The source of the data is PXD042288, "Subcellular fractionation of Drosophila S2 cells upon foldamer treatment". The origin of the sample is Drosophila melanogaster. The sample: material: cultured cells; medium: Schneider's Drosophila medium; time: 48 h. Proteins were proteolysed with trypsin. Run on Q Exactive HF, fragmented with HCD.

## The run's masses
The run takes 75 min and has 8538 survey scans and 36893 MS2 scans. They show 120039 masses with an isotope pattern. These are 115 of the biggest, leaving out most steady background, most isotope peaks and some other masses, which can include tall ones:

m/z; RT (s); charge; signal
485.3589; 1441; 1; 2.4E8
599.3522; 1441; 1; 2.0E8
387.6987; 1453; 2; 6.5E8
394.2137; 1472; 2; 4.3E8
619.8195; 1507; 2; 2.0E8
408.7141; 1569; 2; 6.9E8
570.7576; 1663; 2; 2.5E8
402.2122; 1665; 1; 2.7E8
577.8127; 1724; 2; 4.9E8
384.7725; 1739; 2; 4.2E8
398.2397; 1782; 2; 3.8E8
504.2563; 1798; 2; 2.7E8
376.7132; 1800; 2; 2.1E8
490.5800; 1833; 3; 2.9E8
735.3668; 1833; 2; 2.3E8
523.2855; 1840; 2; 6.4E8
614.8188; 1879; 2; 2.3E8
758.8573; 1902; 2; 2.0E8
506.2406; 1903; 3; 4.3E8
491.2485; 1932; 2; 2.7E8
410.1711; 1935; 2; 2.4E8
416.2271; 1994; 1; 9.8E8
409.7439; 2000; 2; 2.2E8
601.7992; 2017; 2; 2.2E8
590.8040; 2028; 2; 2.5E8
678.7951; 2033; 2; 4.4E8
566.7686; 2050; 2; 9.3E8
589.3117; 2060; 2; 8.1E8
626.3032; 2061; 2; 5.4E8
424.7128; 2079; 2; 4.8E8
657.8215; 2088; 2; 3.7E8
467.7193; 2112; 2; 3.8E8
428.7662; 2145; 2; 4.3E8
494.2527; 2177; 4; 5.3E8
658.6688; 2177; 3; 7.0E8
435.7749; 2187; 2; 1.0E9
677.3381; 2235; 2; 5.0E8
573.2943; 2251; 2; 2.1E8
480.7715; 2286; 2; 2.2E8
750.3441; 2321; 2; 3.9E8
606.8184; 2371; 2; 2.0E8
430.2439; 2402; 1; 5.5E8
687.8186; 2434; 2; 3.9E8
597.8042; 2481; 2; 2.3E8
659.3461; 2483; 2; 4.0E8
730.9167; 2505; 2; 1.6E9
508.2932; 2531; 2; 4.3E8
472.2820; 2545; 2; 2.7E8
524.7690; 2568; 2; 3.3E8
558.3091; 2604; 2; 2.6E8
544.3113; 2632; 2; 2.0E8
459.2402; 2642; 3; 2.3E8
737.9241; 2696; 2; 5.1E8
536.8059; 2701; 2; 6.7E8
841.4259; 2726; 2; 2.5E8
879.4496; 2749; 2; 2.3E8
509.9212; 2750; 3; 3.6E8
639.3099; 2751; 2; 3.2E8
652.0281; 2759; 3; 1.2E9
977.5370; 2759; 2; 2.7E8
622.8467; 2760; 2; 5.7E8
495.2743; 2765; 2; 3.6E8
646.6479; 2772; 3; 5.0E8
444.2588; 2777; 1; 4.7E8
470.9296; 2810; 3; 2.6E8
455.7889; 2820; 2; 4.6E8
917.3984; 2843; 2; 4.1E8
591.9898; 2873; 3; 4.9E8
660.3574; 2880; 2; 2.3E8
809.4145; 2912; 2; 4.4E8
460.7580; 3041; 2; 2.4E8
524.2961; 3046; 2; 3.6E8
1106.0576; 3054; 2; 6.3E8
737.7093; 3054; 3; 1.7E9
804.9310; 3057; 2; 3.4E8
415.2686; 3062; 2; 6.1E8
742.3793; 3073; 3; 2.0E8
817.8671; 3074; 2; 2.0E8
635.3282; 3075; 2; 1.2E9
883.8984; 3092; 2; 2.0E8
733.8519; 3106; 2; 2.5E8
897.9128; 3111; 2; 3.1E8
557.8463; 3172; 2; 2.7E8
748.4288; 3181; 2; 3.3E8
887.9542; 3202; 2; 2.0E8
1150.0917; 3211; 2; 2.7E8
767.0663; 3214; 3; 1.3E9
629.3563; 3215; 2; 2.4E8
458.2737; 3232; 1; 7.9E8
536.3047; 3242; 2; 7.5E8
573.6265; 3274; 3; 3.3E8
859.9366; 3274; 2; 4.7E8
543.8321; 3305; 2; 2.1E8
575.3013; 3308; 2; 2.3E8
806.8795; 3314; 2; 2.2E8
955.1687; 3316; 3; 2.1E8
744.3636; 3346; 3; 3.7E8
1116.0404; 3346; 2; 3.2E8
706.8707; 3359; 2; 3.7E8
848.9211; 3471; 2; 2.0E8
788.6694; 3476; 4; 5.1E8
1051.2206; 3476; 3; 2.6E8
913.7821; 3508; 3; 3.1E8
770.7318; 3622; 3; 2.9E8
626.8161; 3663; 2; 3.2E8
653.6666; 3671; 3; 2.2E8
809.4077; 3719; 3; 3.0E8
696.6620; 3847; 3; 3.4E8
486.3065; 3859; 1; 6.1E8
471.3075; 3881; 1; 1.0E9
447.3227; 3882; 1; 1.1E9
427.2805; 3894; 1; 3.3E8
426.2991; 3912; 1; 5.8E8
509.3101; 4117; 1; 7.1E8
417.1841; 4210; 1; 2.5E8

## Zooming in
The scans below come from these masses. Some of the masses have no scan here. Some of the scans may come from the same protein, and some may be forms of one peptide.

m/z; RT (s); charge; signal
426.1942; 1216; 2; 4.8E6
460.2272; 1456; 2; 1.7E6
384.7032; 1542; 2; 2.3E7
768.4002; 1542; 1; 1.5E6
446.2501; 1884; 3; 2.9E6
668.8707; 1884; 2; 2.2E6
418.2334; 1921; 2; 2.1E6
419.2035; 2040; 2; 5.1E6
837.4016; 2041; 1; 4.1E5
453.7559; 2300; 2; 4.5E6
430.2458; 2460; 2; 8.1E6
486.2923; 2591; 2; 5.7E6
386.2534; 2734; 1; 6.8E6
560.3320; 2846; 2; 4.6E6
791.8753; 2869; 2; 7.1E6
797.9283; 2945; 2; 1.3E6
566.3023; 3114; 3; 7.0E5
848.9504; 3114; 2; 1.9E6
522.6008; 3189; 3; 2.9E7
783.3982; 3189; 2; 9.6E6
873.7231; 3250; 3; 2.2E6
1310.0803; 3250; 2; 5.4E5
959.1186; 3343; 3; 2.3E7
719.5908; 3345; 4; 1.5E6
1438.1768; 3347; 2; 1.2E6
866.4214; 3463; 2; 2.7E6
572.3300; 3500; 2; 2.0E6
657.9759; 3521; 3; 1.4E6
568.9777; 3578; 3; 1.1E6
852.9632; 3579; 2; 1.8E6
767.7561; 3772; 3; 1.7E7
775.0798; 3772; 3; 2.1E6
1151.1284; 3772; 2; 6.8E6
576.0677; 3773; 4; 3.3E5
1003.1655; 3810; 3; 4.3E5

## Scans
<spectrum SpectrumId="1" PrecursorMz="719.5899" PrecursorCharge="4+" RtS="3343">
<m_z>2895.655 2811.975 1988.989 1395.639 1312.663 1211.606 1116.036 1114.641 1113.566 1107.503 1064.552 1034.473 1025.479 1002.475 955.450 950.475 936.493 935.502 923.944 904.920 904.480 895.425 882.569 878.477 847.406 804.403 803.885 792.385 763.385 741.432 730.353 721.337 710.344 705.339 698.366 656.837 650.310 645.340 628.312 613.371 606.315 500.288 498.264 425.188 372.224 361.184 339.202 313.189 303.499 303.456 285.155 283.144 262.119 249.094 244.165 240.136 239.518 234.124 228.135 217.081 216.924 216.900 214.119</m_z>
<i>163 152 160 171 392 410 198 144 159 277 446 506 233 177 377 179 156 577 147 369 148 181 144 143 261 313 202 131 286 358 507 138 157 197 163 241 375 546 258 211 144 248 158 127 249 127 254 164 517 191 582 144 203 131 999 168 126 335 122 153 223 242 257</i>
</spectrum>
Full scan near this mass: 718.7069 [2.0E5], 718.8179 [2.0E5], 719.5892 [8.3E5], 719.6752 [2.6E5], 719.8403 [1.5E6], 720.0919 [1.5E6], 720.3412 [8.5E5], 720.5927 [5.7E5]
Putative peptide: ANVVNFYSATDSFM(ox)TFEGHQIQGAPK (99%)
Fragment annotation: y2 244.165, b3 285.155, y9 935.502, b6 645.340, y13^2+ 730.353, y19^2+ 1034.473, y10 1064.552, y11 1211.606, y12 1312.663, y17^2+ 955.450, y16^2+ 904.920, y7 741.432, internal NF-CO 234.124, y20-NH3^2+ 1107.503, y15^2+ 847.406, b6-NH3 628.312, internal NV 214.119, y4 372.224, y5 500.288, y12^2+ 656.837, y19-H2O^2+ 1025.479, y6 613.371, internal NF 262.119, y14^2+ 803.885, b8 895.425, y19-CH4SO^2+ 1002.475, internal NVV 313.189, b5 498.264, internal TD 217.081, y11^2+ 606.315, y8 878.477, y13-H2O^2+ 721.337

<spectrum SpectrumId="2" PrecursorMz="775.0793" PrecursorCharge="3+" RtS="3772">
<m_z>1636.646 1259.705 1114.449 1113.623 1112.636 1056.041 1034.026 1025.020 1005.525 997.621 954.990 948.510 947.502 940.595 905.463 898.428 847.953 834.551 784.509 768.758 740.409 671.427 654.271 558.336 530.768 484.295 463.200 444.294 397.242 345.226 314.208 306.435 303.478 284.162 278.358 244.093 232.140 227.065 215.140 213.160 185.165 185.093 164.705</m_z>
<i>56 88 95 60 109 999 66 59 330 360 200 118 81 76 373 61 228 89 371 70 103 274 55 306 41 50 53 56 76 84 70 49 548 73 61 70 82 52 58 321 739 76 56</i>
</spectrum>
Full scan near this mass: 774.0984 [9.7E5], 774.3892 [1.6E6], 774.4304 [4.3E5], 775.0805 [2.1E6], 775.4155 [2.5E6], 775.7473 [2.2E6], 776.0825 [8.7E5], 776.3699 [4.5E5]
Putative peptide: not identified

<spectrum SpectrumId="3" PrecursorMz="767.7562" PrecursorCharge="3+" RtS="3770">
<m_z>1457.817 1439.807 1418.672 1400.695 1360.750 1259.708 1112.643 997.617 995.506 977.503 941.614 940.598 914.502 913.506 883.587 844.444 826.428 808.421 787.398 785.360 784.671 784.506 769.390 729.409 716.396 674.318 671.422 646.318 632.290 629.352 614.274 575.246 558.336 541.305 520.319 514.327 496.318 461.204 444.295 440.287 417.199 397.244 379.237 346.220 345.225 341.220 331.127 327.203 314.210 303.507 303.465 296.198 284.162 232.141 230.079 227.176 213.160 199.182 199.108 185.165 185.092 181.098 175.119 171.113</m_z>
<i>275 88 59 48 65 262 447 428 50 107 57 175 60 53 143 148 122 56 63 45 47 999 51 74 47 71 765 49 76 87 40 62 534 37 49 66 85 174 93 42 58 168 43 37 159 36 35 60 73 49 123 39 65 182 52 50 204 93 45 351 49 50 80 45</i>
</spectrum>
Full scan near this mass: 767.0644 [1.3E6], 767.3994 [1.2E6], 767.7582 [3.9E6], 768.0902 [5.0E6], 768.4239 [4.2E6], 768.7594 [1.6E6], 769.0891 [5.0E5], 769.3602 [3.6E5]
Putative peptide: VITTVDSQPTFDGGVLINVLGR (99%)
Fragment annotation: y7 784.506, y6 671.422, y5 558.336, y11 1112.643, y10 997.617, a2 185.165, y14 1457.817, y12 1259.708, b2 213.160, y2 232.141, y9 940.598, internal PTFD 461.204, b4-H2O 397.244, y3 345.225, b8 844.444, b8-H2O 826.428, y4 444.295, internal LI-CO 199.182, y14-H2O 1439.807, b6 629.352, b5-H2O 496.318, y1 175.119, y14^2+ 729.409, b3 314.210, b5 514.327, y13 1360.750, internal PTFDGG 575.246, internal INV 327.203, b14 1418.672, internal TTVD 417.199, internal DGG 230.079, internal LI 227.176, internal PT-H2O 181.098, internal PT 199.108, internal LG 171.113, internal VLIN 440.287, b3-H2O 296.198, y5-NH3 541.305, internal LIN 341.220, internal DSQ 331.127

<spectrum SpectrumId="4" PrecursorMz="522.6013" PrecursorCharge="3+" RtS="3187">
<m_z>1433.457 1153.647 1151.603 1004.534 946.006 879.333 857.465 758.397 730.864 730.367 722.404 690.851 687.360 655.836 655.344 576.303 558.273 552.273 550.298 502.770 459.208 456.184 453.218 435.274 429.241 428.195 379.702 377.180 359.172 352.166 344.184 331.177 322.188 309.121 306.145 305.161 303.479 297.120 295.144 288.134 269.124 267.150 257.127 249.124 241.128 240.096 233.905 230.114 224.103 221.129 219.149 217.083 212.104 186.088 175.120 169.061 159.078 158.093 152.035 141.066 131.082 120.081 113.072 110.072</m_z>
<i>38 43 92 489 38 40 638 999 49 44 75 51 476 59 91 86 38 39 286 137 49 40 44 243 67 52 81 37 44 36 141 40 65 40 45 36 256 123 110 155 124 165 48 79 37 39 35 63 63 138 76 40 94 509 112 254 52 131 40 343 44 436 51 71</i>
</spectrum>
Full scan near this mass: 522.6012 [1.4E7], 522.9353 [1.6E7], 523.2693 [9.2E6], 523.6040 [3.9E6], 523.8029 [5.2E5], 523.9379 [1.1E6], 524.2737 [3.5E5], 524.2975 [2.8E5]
Putative peptide: ANAGTFFVAHDIFR (99%)
Fragment annotation: y6 758.397, y7 857.465, b2 186.088, y8 1004.534, y5 687.360, imm F 120.081, internal GT-H2O 141.066, y4 550.298, b2-NH3 169.061, y3 435.274, internal FF-CO 267.150, internal GTF-H2O 288.134, y5^2+ 344.184, internal TF-CO 221.129, y8^2+ 502.770, a2 158.093, b4-NH3 297.120, y1 175.120, internal FF 295.144, internal AGT-H2O 212.104, y9 1151.603, y11^2+ 655.344, y9^2+ 576.303, y6^2+ 379.702, internal TF 249.124, imm H 110.072, y7^2+ 429.241, y2 322.188, internal AGT 230.114, internal GT 159.078, b3 257.127, internal GTF 306.145, internal GT-CO 131.082, internal GTFF 453.218, b3-NH3 240.096, internal AGTF 377.180, y2-NH3 305.161

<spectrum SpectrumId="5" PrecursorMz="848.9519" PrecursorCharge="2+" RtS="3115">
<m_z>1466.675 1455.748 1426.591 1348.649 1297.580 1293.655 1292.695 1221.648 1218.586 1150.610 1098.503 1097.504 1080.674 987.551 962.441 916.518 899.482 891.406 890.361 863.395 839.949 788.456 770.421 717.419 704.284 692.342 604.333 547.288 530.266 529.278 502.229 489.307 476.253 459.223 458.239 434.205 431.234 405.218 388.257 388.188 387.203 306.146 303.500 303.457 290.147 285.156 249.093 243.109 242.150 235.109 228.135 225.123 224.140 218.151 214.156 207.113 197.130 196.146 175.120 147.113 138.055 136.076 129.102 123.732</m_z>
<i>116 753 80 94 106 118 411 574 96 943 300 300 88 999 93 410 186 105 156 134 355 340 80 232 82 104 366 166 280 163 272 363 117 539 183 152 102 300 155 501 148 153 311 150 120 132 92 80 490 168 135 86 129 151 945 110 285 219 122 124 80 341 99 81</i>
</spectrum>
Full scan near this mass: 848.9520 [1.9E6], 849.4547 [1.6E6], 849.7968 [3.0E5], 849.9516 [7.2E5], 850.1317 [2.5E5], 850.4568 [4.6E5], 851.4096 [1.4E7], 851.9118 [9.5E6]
Putative peptide: QIYAAYAQAIDTGIAK (99%)
Fragment annotation: y10 987.551, a2 214.156, y11 1150.610, y14 1455.748, y12 1221.648, b4-NH3 459.223, b3-NH3 388.188, b2 242.150, y13 1292.695, y9 916.518, y6 604.333, y5 489.307, parent-H2O^2+ 839.949, imm Y 136.076, y8 788.456, b3 405.218, b5-NH3 530.266, y7 717.419, y9-NH3 899.482, b4-H2O 458.239, internal YA 235.109, b5 547.288, b5-H2O 529.278, y4 388.257, internal YAA 306.146, internal AYAQ 434.205, y2 218.151, b3-H2O 387.203, b2-H2O 224.140, y1 147.113, b4 476.253, internal YA-CO 207.113, b6-H2O 692.342, y1-H2O 129.102, b13-H2O 1348.649, b2-NH3 225.123

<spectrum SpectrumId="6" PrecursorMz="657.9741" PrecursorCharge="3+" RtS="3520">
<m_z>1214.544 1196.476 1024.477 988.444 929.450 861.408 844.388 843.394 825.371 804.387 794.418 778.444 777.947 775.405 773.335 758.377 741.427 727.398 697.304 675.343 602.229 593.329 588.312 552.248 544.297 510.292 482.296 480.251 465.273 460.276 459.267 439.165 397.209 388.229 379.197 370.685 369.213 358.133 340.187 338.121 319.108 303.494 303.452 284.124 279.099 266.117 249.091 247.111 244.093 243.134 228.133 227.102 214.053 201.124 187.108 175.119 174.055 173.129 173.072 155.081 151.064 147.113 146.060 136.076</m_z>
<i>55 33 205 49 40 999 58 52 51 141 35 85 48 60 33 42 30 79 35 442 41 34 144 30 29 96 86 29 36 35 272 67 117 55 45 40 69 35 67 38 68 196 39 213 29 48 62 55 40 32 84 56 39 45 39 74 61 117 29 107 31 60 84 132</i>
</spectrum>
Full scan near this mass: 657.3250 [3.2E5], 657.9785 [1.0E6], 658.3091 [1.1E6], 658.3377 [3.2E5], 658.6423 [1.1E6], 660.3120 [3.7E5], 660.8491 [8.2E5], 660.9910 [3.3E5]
Putative peptide: no peptide assigned

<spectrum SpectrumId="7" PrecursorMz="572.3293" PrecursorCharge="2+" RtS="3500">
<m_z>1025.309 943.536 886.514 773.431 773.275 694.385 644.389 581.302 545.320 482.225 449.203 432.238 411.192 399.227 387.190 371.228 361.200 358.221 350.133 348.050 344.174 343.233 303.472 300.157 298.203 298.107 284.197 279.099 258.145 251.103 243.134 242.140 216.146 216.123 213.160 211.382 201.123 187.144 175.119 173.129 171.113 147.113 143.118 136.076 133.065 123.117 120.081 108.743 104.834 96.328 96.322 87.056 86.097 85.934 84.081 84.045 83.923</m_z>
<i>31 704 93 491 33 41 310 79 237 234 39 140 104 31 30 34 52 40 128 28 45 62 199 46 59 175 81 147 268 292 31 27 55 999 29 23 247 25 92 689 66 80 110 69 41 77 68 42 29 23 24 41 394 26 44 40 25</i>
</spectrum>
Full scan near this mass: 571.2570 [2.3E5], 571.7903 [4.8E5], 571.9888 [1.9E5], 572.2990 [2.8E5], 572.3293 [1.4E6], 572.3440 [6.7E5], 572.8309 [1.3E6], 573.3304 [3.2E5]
Putative peptide: SLGLEVIAWR (99%)
Fragment annotation: y8 943.536, a2 173.129, y6 773.431, imm L/I 86.097, y5 644.389, b3 258.145, b2 201.123, y4 545.320, y3 432.238, internal LG-CO 143.118, y7 886.514, y1 175.119, internal LGL 284.197, internal LG 171.113, a4 343.233, y2 361.200, internal GLE 300.157, y2-NH3 344.174, imm E-H2O 84.045, b4 371.228, internal GLEV 399.227, internal LE 243.134, internal VI 213.160

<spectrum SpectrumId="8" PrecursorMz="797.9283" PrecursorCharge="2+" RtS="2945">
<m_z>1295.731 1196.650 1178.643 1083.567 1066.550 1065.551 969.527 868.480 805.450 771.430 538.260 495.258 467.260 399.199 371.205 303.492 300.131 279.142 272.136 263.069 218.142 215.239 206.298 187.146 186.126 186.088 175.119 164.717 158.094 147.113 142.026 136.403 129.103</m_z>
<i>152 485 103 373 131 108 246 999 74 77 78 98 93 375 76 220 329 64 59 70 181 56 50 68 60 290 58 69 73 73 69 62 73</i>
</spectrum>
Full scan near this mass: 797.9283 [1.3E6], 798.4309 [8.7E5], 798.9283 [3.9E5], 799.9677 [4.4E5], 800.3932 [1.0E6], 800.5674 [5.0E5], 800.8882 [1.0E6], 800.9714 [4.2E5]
Putative peptide: NANVLNTPPVDELAK (99%)
Fragment annotation: y8 868.480, y11 1196.650, b4 399.199, y10 1083.567, b3 300.131, b2 186.088, y9 969.527, y12 1295.731, y10-NH3 1066.550, y10-H2O 1065.551, y11-H2O 1178.643, b5-NH3 495.258, y7 771.430, a4 371.205, y1 147.113, a2 158.094, y1-H2O 129.103, a3 272.136

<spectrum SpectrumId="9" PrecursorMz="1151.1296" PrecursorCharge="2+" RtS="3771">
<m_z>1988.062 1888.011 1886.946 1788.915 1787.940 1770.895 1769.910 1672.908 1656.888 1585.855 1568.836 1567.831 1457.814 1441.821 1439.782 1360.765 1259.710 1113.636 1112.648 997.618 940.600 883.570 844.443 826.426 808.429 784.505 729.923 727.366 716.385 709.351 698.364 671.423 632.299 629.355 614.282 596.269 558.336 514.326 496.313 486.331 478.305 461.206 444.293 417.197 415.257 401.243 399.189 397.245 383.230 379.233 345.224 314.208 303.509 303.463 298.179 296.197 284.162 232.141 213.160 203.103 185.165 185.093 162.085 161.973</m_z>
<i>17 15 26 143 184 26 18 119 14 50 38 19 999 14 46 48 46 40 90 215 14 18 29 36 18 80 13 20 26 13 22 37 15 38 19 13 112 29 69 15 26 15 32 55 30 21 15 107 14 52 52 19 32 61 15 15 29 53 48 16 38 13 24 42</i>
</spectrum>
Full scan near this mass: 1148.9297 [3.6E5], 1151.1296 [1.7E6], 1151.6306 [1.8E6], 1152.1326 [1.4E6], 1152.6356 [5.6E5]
The same neutral mass as scan 3, in a different charge state and at about the same time. The peaks in common include that scan's y6, y7, y9, y10, y11, y12, y13 and y14.
Putative peptide: VITTVDSQPTFDGGVLINVLGR (99%)
Fragment annotation: y14 1457.814, y10 997.618, y17 1787.940, y16 1672.908, y5 558.336, b4-H2O 397.245, y11 1112.648, y7 784.505, b5-H2O 496.313, internal TTVD 417.197, y2 232.141, y3 345.224, b2 213.160, y13 1360.765, y12 1259.710, y15-NH3 1568.836, a2 185.165, b6 629.355, y6 671.423, b8-H2O 826.426, y4 444.293, b4 415.257, b8 844.443, b5 514.326, b7 716.385, y17-NH3 1770.895, b3 314.208, y17-H2O 1769.910, y8 883.570, y19 1988.062, internal TT 203.103, b3-H2O 296.197, a5 486.331, internal PTFD 461.206, y9 940.600, internal TT-H2O 185.093

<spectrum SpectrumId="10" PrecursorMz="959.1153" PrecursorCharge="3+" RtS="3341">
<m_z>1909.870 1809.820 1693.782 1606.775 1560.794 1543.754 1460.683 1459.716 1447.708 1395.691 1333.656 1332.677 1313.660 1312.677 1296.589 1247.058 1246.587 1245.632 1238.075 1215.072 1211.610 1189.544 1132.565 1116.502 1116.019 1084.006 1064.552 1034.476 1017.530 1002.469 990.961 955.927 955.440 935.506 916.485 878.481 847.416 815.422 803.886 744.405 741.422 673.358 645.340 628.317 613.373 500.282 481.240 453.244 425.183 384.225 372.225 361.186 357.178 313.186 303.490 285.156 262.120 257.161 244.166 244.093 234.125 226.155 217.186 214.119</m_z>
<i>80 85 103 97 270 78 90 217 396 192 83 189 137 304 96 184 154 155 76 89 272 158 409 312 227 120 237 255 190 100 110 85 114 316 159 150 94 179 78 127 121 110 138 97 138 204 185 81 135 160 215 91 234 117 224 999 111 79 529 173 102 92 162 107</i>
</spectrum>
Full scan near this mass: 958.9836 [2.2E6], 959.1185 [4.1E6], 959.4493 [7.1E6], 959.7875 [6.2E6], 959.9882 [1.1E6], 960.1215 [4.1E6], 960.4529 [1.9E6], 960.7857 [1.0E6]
Same neutral mass as scan 1, in a different charge state and at about the same time. Shared peaks include scan 1's y9, y10, y11, y12, y14^2+, y15^2+, y17^2+ and y19^2+.
Putative peptide: ANVVNFYSATDSFM(ox)TFEGHQIQGAPK (99%)
Fragment annotation: b3 285.156, y2 244.166, y9 935.506, y12 1312.677, y11 1211.610, y19^2+ 1034.476, y10 1064.552, y20^2+ 1116.019, y13 1459.716, y4 372.225, y5 500.282, b5-NH3 481.240, b4 384.225, y21^2+ 1189.544, y22^2+ 1246.587, y8 878.481, y6 613.373, b6 645.340, internal NFY 425.183, y7 741.422, y20-CH4SO^2+ 1084.006, internal NVV 313.186, y17^2+ 955.440, internal NF 262.120, y18^2+ 990.961, internal NV 214.119, y15 1693.782, internal NF-CO 234.125, b6-NH3 628.317, y14 1606.775, y15^2+ 847.416, y2-H2O 226.155, internal VNF 361.186, y17 1909.870, a3 257.161, y14^2+ 803.886

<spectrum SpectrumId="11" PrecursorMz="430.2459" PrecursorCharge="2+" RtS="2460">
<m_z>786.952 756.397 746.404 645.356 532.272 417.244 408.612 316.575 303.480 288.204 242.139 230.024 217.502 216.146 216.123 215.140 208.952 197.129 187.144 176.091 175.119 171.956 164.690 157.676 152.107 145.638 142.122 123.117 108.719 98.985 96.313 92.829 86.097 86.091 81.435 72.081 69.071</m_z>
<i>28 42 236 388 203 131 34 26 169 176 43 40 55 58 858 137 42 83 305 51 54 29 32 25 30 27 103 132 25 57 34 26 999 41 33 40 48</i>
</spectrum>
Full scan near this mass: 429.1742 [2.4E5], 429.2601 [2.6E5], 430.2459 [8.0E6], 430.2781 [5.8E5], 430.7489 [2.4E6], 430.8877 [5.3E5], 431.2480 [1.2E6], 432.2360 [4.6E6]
Putative peptide: ITLDEIR (90%)
Fragment annotation: imm L/I 86.097, y5 645.356, a2 187.144, y6 746.404, y4 532.272, y2 288.204, b2 215.140, y3 417.244, b2-H2O 197.129, y1 175.119

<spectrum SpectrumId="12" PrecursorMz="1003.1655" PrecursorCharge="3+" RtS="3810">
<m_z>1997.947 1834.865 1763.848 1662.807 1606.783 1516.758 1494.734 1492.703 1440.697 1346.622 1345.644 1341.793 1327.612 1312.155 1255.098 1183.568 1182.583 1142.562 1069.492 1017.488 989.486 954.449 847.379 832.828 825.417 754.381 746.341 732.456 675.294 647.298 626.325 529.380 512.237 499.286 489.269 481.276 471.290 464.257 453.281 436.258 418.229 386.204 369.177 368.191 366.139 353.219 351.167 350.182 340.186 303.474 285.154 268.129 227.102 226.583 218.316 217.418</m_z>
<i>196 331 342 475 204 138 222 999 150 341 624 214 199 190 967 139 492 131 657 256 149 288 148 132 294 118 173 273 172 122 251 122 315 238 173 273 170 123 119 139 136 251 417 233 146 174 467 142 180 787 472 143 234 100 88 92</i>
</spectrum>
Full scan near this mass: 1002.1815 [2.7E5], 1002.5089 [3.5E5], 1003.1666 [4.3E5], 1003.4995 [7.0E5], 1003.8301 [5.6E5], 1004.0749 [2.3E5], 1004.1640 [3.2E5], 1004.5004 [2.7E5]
Putative peptide: QGVTLPELGDYATGIFYLDEAQHAAAEK (99%)
Fragment annotation: y13 1492.703, y23^2+ 1255.098, y10 1069.492, b13 1345.644, y11 1182.583, b16 1662.807, b3 285.154, b4-NH3 369.177, y16 1763.848, y17 1834.865, internal PELGD 512.237, y8 825.417, y9 954.449, b5-H2O 481.276, y6 626.325, b4 386.204, b5 499.286, internal PE 227.102, b4-H2O 368.191, y12-H2O 1327.612, y18 1997.947, internal LPE 340.186, y5 489.269, internal PELGDY 675.294, a5 471.290, b3-NH3 268.129, y4 418.229, y7 754.381

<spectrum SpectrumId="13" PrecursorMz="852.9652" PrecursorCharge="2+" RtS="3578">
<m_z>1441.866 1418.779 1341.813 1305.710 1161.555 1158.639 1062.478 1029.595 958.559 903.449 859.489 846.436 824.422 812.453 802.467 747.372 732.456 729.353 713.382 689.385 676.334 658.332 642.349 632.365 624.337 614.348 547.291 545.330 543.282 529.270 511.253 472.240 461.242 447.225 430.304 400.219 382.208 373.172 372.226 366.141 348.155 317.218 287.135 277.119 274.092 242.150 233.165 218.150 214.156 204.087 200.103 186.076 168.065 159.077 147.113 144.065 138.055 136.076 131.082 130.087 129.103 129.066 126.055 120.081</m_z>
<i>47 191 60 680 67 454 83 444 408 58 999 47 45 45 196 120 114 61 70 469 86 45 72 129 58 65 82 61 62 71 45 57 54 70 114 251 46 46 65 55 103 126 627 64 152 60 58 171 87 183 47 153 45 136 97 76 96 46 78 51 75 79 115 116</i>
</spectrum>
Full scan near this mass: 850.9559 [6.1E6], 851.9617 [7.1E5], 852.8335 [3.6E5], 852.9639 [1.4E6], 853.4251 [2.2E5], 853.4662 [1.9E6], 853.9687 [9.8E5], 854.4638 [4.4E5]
Putative peptide: SAQIFEAVGLGSDLVAK (99%)
Fragment annotation: y9 859.489, y13 1305.710, b3 287.135, y7 689.385, y12 1158.639, y11 1029.595, y10 958.559, b4 400.219, y8 802.467, y14 1418.779, y2 218.150, b2 159.077, y6 632.365, y3 317.218, b7 747.372, imm F 120.081, y4 430.304, internal FEA 348.155, y1 147.113, internal QI-CO 214.156, b6 676.334, b5 547.291, a2 131.082, y1-H2O 129.103, internal FEAV 447.225, y6-H2O 614.348, a4 372.226, internal FE 277.119, b7-H2O 729.353, y5 545.330, internal QI 242.150, b9 903.449, internal IFEA 461.242, y1-NH3 130.087, internal AQ 200.103, b8 846.436, b4-H2O 382.208, internal LGSD 373.172

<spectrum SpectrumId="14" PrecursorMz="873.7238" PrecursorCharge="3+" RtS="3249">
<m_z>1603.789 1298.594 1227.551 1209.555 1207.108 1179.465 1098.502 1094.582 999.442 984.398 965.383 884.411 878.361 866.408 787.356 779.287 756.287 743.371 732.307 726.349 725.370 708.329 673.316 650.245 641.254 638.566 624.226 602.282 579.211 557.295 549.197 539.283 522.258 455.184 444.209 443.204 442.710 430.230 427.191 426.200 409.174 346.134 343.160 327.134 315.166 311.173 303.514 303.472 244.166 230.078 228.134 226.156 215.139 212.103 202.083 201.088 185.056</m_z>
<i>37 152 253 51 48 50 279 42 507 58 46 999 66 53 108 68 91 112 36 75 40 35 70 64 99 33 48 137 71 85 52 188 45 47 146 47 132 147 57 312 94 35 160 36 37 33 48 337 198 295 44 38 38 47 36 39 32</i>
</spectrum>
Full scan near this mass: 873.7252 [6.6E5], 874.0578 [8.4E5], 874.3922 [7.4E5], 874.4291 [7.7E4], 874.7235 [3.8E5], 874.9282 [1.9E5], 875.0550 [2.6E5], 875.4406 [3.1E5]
Putative peptide: DNLTLWTSDM(ox)QAEVDPNAGDGEPK (99%)
Fragment annotation: y9 884.411, y10 999.442, b4-H2O 426.200, b2 230.078, y11 1098.502, y12 1227.551, y2 244.166, b5-H2O 539.283, b3 343.160, y13 1298.594, y4 430.230, b4 444.209, y6 602.282, y9^2+ 442.710, b6 743.371, y8 787.356, b5 557.295, b6-NH3 726.349, y7 673.316, y9-H2O 866.408, y12-H2O 1209.555, internal PN 212.103, internal NL 228.134, b6-H2O 725.370, internal AE 201.088, y2-H2O 226.156, internal LT 215.139, a3 315.166, a2 202.083

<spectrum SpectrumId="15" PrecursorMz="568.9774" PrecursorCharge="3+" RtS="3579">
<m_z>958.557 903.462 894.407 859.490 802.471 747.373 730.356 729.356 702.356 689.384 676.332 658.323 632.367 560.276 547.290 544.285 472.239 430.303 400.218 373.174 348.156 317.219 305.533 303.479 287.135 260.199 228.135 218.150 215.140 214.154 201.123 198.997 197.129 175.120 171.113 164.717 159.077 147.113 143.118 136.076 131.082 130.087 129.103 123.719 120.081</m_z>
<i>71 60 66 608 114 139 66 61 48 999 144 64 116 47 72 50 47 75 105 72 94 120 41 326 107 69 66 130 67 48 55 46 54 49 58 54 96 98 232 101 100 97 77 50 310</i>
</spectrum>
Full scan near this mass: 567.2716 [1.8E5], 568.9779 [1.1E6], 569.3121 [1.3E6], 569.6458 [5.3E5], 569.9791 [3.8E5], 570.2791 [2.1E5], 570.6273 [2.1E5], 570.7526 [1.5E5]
The same neutral mass as scan 13, at another charge and at about the same time. The peaks in common include scan 13's y2, y3, y4, y6, y7, y8, y9 and y10.
Putative peptide: SAQIFEAVGLGSDLVAK (99%)
Fragment annotation: y7 689.384, y9 859.490, imm F 120.081, internal AV-CO 143.118, b6 676.332, b7 747.373, y2 218.150, y3 317.219, y6 632.367, y8 802.471, b3 287.135, b4 400.218, a2 131.082, y1 147.113, y1-NH3 130.087, b2 159.077, internal FEA 348.156, y1-H2O 129.103, y4 430.303, b5 547.290, internal LGSD 373.174, y10 958.557, internal AVG 228.135, b6-H2O 658.323, b7-H2O 729.356, b9 903.462, internal AV 171.113, y2-NH3 201.123

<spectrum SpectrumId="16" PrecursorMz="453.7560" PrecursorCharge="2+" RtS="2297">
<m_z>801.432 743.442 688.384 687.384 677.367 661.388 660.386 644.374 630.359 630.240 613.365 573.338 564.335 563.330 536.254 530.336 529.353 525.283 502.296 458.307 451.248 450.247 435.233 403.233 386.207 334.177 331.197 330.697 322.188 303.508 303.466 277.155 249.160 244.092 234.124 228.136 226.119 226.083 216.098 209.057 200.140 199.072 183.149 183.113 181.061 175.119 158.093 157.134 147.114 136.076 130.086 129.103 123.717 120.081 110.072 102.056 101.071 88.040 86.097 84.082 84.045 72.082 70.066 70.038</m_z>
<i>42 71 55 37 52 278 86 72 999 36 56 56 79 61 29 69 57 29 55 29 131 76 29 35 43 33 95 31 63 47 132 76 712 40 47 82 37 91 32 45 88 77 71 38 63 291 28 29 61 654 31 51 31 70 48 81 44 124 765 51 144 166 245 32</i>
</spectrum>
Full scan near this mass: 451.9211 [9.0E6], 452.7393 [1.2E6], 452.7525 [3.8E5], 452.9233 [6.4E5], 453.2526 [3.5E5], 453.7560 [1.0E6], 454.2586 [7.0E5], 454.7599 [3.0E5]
Putative peptide: YIGAVLDR (99%)
Fragment annotation: y6 630.359, imm L/I 86.097, a2 249.160, imm Y 136.076, y1 175.119, imm V 72.082, imm D 88.040, internal GAV 228.136, b2 277.155, y7 743.442, y5 573.338, y4 502.296, y3-NH3 386.207, y3 403.233, b3 334.177, y1-NH3 158.093

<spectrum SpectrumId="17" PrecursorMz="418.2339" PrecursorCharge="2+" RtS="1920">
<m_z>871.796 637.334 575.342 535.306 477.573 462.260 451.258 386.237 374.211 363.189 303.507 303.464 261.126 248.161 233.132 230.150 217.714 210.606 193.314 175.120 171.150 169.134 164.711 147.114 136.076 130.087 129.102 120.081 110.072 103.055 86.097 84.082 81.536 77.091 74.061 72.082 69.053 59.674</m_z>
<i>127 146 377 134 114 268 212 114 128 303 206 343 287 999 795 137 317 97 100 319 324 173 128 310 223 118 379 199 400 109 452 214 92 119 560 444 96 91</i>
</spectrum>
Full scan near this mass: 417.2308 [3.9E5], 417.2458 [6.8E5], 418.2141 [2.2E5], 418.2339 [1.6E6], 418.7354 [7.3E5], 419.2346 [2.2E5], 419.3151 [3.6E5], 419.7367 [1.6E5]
Putative peptide: M(ox)LLVDTK (99%)
Fragment annotation: y2 248.161, a2 233.132, imm T 74.061, imm L/I 86.097, imm V 72.082, y1-H2O 129.102, y5 575.342, y1 147.114, y3 363.189, b2 261.126, y4 462.260, imm K-NH3 84.082, y2-H2O 230.150, b3 374.211, y1-NH3 130.087, parent-CH4SO^2+ 386.237

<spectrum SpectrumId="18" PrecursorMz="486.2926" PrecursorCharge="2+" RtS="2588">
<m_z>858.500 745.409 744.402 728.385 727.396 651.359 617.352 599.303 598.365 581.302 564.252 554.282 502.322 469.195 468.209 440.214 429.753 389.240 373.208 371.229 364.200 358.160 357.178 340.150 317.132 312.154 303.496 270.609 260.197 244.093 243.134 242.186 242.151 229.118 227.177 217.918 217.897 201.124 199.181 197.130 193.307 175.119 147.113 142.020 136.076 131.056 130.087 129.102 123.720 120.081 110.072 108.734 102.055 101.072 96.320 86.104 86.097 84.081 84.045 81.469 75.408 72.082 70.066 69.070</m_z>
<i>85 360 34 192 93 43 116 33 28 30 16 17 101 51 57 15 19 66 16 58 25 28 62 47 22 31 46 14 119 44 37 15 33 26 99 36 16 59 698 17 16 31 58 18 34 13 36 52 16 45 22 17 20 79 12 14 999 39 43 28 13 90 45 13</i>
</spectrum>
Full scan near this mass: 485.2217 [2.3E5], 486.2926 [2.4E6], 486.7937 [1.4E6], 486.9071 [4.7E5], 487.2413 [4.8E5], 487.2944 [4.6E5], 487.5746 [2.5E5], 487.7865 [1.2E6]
Putative peptide: LIQDIELK (99%)
Fragment annotation: imm L/I 86.097, a2 199.181, y6 745.409, y6-NH3 728.385, y2 260.197, y5 617.352, y4 502.322, b2 227.177, y6-H2O 727.396, y7 858.500, imm Q 101.072, y3 389.240, internal IQD 357.178, internal DI-CO 201.124, y1 147.113, y3-H2O 371.229, y1-H2O 129.102, internal DIE-H2O 340.150, internal QD 244.093, imm E-H2O 84.045, imm K-NH3 84.081, internal IE 243.134, y1-NH3 130.087, internal IQ 242.151, internal DIE 358.160, internal DI 229.118, y6-H2O^2+ 364.200, imm E 102.055, y7^2+ 429.753, y6^2+ 373.208, y2-H2O 242.186

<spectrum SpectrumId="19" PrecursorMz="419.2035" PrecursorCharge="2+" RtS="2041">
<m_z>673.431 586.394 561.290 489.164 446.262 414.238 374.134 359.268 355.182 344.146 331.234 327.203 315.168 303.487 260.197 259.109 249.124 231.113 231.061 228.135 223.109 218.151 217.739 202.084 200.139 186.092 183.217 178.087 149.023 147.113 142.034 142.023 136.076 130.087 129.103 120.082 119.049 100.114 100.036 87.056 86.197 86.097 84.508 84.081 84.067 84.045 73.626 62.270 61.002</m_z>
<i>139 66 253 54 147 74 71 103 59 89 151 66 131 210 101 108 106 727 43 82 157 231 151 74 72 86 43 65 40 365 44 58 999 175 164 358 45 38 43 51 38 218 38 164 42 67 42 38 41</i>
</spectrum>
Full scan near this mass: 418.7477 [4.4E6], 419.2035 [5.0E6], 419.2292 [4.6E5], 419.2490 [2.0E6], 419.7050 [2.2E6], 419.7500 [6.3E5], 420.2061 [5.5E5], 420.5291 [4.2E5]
Putative peptide: EFDDLAK (99%)
Fragment annotation: y1 147.113, imm F 120.082, y5 561.290, y2 218.151, imm L/I 86.097, y1-NH3 130.087, y1-H2O 129.103, imm K-NH3 84.081, y3 331.234, y4 446.262, b2-H2O 259.109, a2 249.124, internal DDL 344.146, y2-H2O 200.139, b3-H2O 374.134, imm E-H2O 84.045, b4-H2O 489.164

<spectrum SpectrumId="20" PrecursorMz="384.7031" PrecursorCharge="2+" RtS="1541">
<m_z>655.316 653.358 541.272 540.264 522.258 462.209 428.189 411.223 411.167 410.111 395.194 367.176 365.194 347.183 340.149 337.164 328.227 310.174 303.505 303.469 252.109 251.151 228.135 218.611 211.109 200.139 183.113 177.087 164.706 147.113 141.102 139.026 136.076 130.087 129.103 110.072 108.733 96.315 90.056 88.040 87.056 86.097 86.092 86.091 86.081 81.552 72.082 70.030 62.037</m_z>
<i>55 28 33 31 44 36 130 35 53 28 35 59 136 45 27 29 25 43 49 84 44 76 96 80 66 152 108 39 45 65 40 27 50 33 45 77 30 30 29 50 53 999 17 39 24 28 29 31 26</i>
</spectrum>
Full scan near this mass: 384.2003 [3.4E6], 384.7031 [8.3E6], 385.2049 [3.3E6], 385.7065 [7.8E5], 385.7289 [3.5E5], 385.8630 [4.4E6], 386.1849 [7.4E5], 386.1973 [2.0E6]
Putative peptide: LNIHNSA (98%)
Fragment annotation: imm L/I 86.097, a2 200.139, internal NIH 365.194, y4 428.189, b2 228.135, imm H 110.072, internal IH 251.151, b2-NH3 211.109, y6 655.316, imm N 87.056, y4-NH3 411.167, internal HN 252.109, y2 177.087, y5 541.272, y1 90.056

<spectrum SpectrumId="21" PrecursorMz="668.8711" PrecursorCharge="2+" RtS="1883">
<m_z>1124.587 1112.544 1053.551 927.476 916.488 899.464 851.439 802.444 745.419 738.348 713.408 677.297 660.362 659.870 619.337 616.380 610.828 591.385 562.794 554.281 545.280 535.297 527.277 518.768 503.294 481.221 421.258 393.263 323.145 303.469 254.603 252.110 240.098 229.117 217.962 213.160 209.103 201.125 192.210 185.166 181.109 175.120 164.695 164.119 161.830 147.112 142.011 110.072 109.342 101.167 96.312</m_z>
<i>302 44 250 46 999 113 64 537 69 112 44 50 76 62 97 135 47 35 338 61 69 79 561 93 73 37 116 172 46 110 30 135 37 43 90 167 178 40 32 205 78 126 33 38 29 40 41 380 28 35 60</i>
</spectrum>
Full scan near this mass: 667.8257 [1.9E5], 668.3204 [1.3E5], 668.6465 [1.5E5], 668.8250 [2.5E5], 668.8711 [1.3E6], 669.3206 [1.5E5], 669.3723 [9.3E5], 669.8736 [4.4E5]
Putative peptide: VLAHNGEINTLR (99%)
Fragment annotation: y8 916.488, y9^2+ 527.277, y7 802.444, imm H 110.072, y10^2+ 562.794, y10 1124.587, y9 1053.551, a2 185.166, internal AH 209.103, a4 393.263, b2 213.160, internal HN 252.110, y5 616.380, y1 175.120, b4 421.258, y8-NH3 899.464, y11^2+ 619.337, y9-NH3^2+ 518.768, b5 535.297, internal AH-CO 181.109, parent-NH3^2+ 660.362, y4 503.294, y6 745.419, parent-H2O^2+ 659.870, y10-NH3^2+ 554.281, y11-NH3^2+ 610.828, internal AHN 323.145

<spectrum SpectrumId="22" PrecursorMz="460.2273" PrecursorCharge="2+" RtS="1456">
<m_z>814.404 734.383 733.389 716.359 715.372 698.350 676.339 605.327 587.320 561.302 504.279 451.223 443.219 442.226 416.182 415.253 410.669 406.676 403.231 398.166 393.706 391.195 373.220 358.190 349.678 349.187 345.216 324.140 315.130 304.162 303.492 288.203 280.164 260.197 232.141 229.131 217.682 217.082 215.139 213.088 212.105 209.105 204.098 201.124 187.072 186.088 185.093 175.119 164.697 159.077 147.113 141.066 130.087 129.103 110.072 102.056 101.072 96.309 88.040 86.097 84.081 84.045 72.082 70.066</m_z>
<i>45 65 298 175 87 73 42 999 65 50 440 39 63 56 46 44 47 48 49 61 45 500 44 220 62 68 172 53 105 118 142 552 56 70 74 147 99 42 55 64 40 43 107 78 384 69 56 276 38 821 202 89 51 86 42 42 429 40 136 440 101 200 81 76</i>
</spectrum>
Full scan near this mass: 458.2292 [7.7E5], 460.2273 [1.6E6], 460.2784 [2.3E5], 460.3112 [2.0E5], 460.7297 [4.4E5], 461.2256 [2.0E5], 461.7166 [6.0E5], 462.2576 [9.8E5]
Putative peptide: DAQTLSER (99%)
Fragment annotation: y5 605.327, a2 159.077, y3 391.195, imm L/I 86.097, y4 504.279, imm Q 101.072, b2 187.072, y6 733.389, y1 175.119, y6-H2O^2+ 358.190, imm E-H2O 84.045, y6-NH3 716.359, a1 88.040, y2 304.162, b3 315.130, y6-H2O 715.372, internal LS 201.124, y5-H2O 587.320, b4-H2O 398.166, internal TL 215.139, b4 416.182, y7-H2O^2+ 393.706, internal SE 217.082, imm E 102.056, parent-H2O^2+ 451.223

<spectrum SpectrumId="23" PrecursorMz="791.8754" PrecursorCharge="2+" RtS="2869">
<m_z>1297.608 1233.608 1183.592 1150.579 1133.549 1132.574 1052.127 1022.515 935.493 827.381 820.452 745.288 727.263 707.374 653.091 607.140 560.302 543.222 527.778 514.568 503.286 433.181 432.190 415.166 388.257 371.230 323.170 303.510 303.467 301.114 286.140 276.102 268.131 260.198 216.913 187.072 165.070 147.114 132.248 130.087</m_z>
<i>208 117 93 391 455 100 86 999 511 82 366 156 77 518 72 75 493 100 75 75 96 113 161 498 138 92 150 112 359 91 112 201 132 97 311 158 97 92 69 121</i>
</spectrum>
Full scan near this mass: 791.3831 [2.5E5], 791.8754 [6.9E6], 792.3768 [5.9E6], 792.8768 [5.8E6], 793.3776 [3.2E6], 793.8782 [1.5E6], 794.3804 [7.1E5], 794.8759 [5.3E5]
Putative peptide: EGVM(ox)QSDLFGDQLK (99%)
Fragment annotation: y9 1022.515, y6 707.374, y8 935.493, b4-H2O 415.166, y5 560.302, y10-NH3 1133.549, y10 1150.579, y7 820.452, y11 1297.608, internal M(ox)Q 276.102, internal GVM(ox)Q 432.190, b2 187.072, b7-H2O 745.288, y3 388.257, b3-H2O 268.131, y1-NH3 130.087, y11-CH4SO 1233.608, b4 433.181, b3 286.140, y10-H2O 1132.574, b5-H2O 543.222, y2 260.198, y4 503.286, y3-NH3 371.230, y1 147.114, internal GDQ 301.114

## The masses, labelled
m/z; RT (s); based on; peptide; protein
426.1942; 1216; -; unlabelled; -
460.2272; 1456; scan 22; DAQTLSER; Glts
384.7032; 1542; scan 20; LNIHNSA; Ntf-2
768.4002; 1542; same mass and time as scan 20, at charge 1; LNIHNSA; Ntf-2
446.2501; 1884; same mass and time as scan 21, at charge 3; VLAHNGEINTLR; Glts
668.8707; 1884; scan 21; VLAHNGEINTLR; Glts
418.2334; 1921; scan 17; M(ox)LLVDTK; Glts
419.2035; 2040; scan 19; EFDDLAK; Glts
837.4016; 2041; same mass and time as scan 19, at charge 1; EFDDLAK; Glts
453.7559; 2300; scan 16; YIGAVLDR; Glts
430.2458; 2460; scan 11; ITLDEIR; Glts
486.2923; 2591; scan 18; LIQDIELK; Glts
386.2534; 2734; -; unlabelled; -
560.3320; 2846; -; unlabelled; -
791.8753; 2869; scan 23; EGVM(ox)QSDLFGDQLK; Glts
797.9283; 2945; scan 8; NANVLNTPPVDELAK; Glts
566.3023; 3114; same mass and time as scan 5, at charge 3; QIYAAYAQAIDTGIAK; Glts
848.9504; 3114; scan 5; QIYAAYAQAIDTGIAK; Glts
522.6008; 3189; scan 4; ANAGTFFVAHDIFR; Ntf-2
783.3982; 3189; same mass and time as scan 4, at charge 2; ANAGTFFVAHDIFR; Ntf-2
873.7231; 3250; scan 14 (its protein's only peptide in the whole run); DNLTLWTSDM(ox)QAEVDPNAGDGEPK; 14-3-3epsilon (rests on one peptide)
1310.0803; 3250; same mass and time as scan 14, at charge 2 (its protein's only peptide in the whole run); DNLTLWTSDM(ox)QAEVDPNAGDGEPK; 14-3-3epsilon (rests on one peptide)
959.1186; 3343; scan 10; ANVVNFYSATDSFM(ox)TFEGHQIQGAPK; Ntf-2
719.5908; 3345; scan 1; ANVVNFYSATDSFM(ox)TFEGHQIQGAPK; Ntf-2
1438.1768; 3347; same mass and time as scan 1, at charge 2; ANVVNFYSATDSFM(ox)TFEGHQIQGAPK; Ntf-2
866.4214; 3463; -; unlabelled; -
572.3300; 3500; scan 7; SLGLEVIAWR; Glts
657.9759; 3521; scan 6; unlabelled; -
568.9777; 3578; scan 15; SAQIFEAVGLGSDLVAK; Glts
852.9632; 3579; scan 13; SAQIFEAVGLGSDLVAK; Glts
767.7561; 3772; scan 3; VITTVDSQPTFDGGVLINVLGR; Ntf-2
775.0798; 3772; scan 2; unlabelled; -
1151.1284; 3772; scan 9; VITTVDSQPTFDGGVLINVLGR; Ntf-2
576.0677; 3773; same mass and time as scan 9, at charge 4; VITTVDSQPTFDGGVLINVLGR; Ntf-2
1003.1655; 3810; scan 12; QGVTLPELGDYATGIFYLDEAQHAAAEK; Glts

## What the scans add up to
- Scans 1, 3, 4, 9, 10 and 20: 4 peptides of NTF2-related export protein (Ntf-2, Q9VRD6). These scans cover residues 29-54, 70-91 and 110-130 of its 130 residues.
- Scans 5, 7, 8, 11, 12, 13, 15, 16, 17, 18, 19, 21, 22 and 23: 13 peptides of Glutamate synthase [NADH] (Glts, M9NFH8). These scans cover residues 107-114, 149-193, 311-322, 332-345, 425-432, 475-481, 485-492, 510-531, 788-803 and 818-834 of its 2115 residues.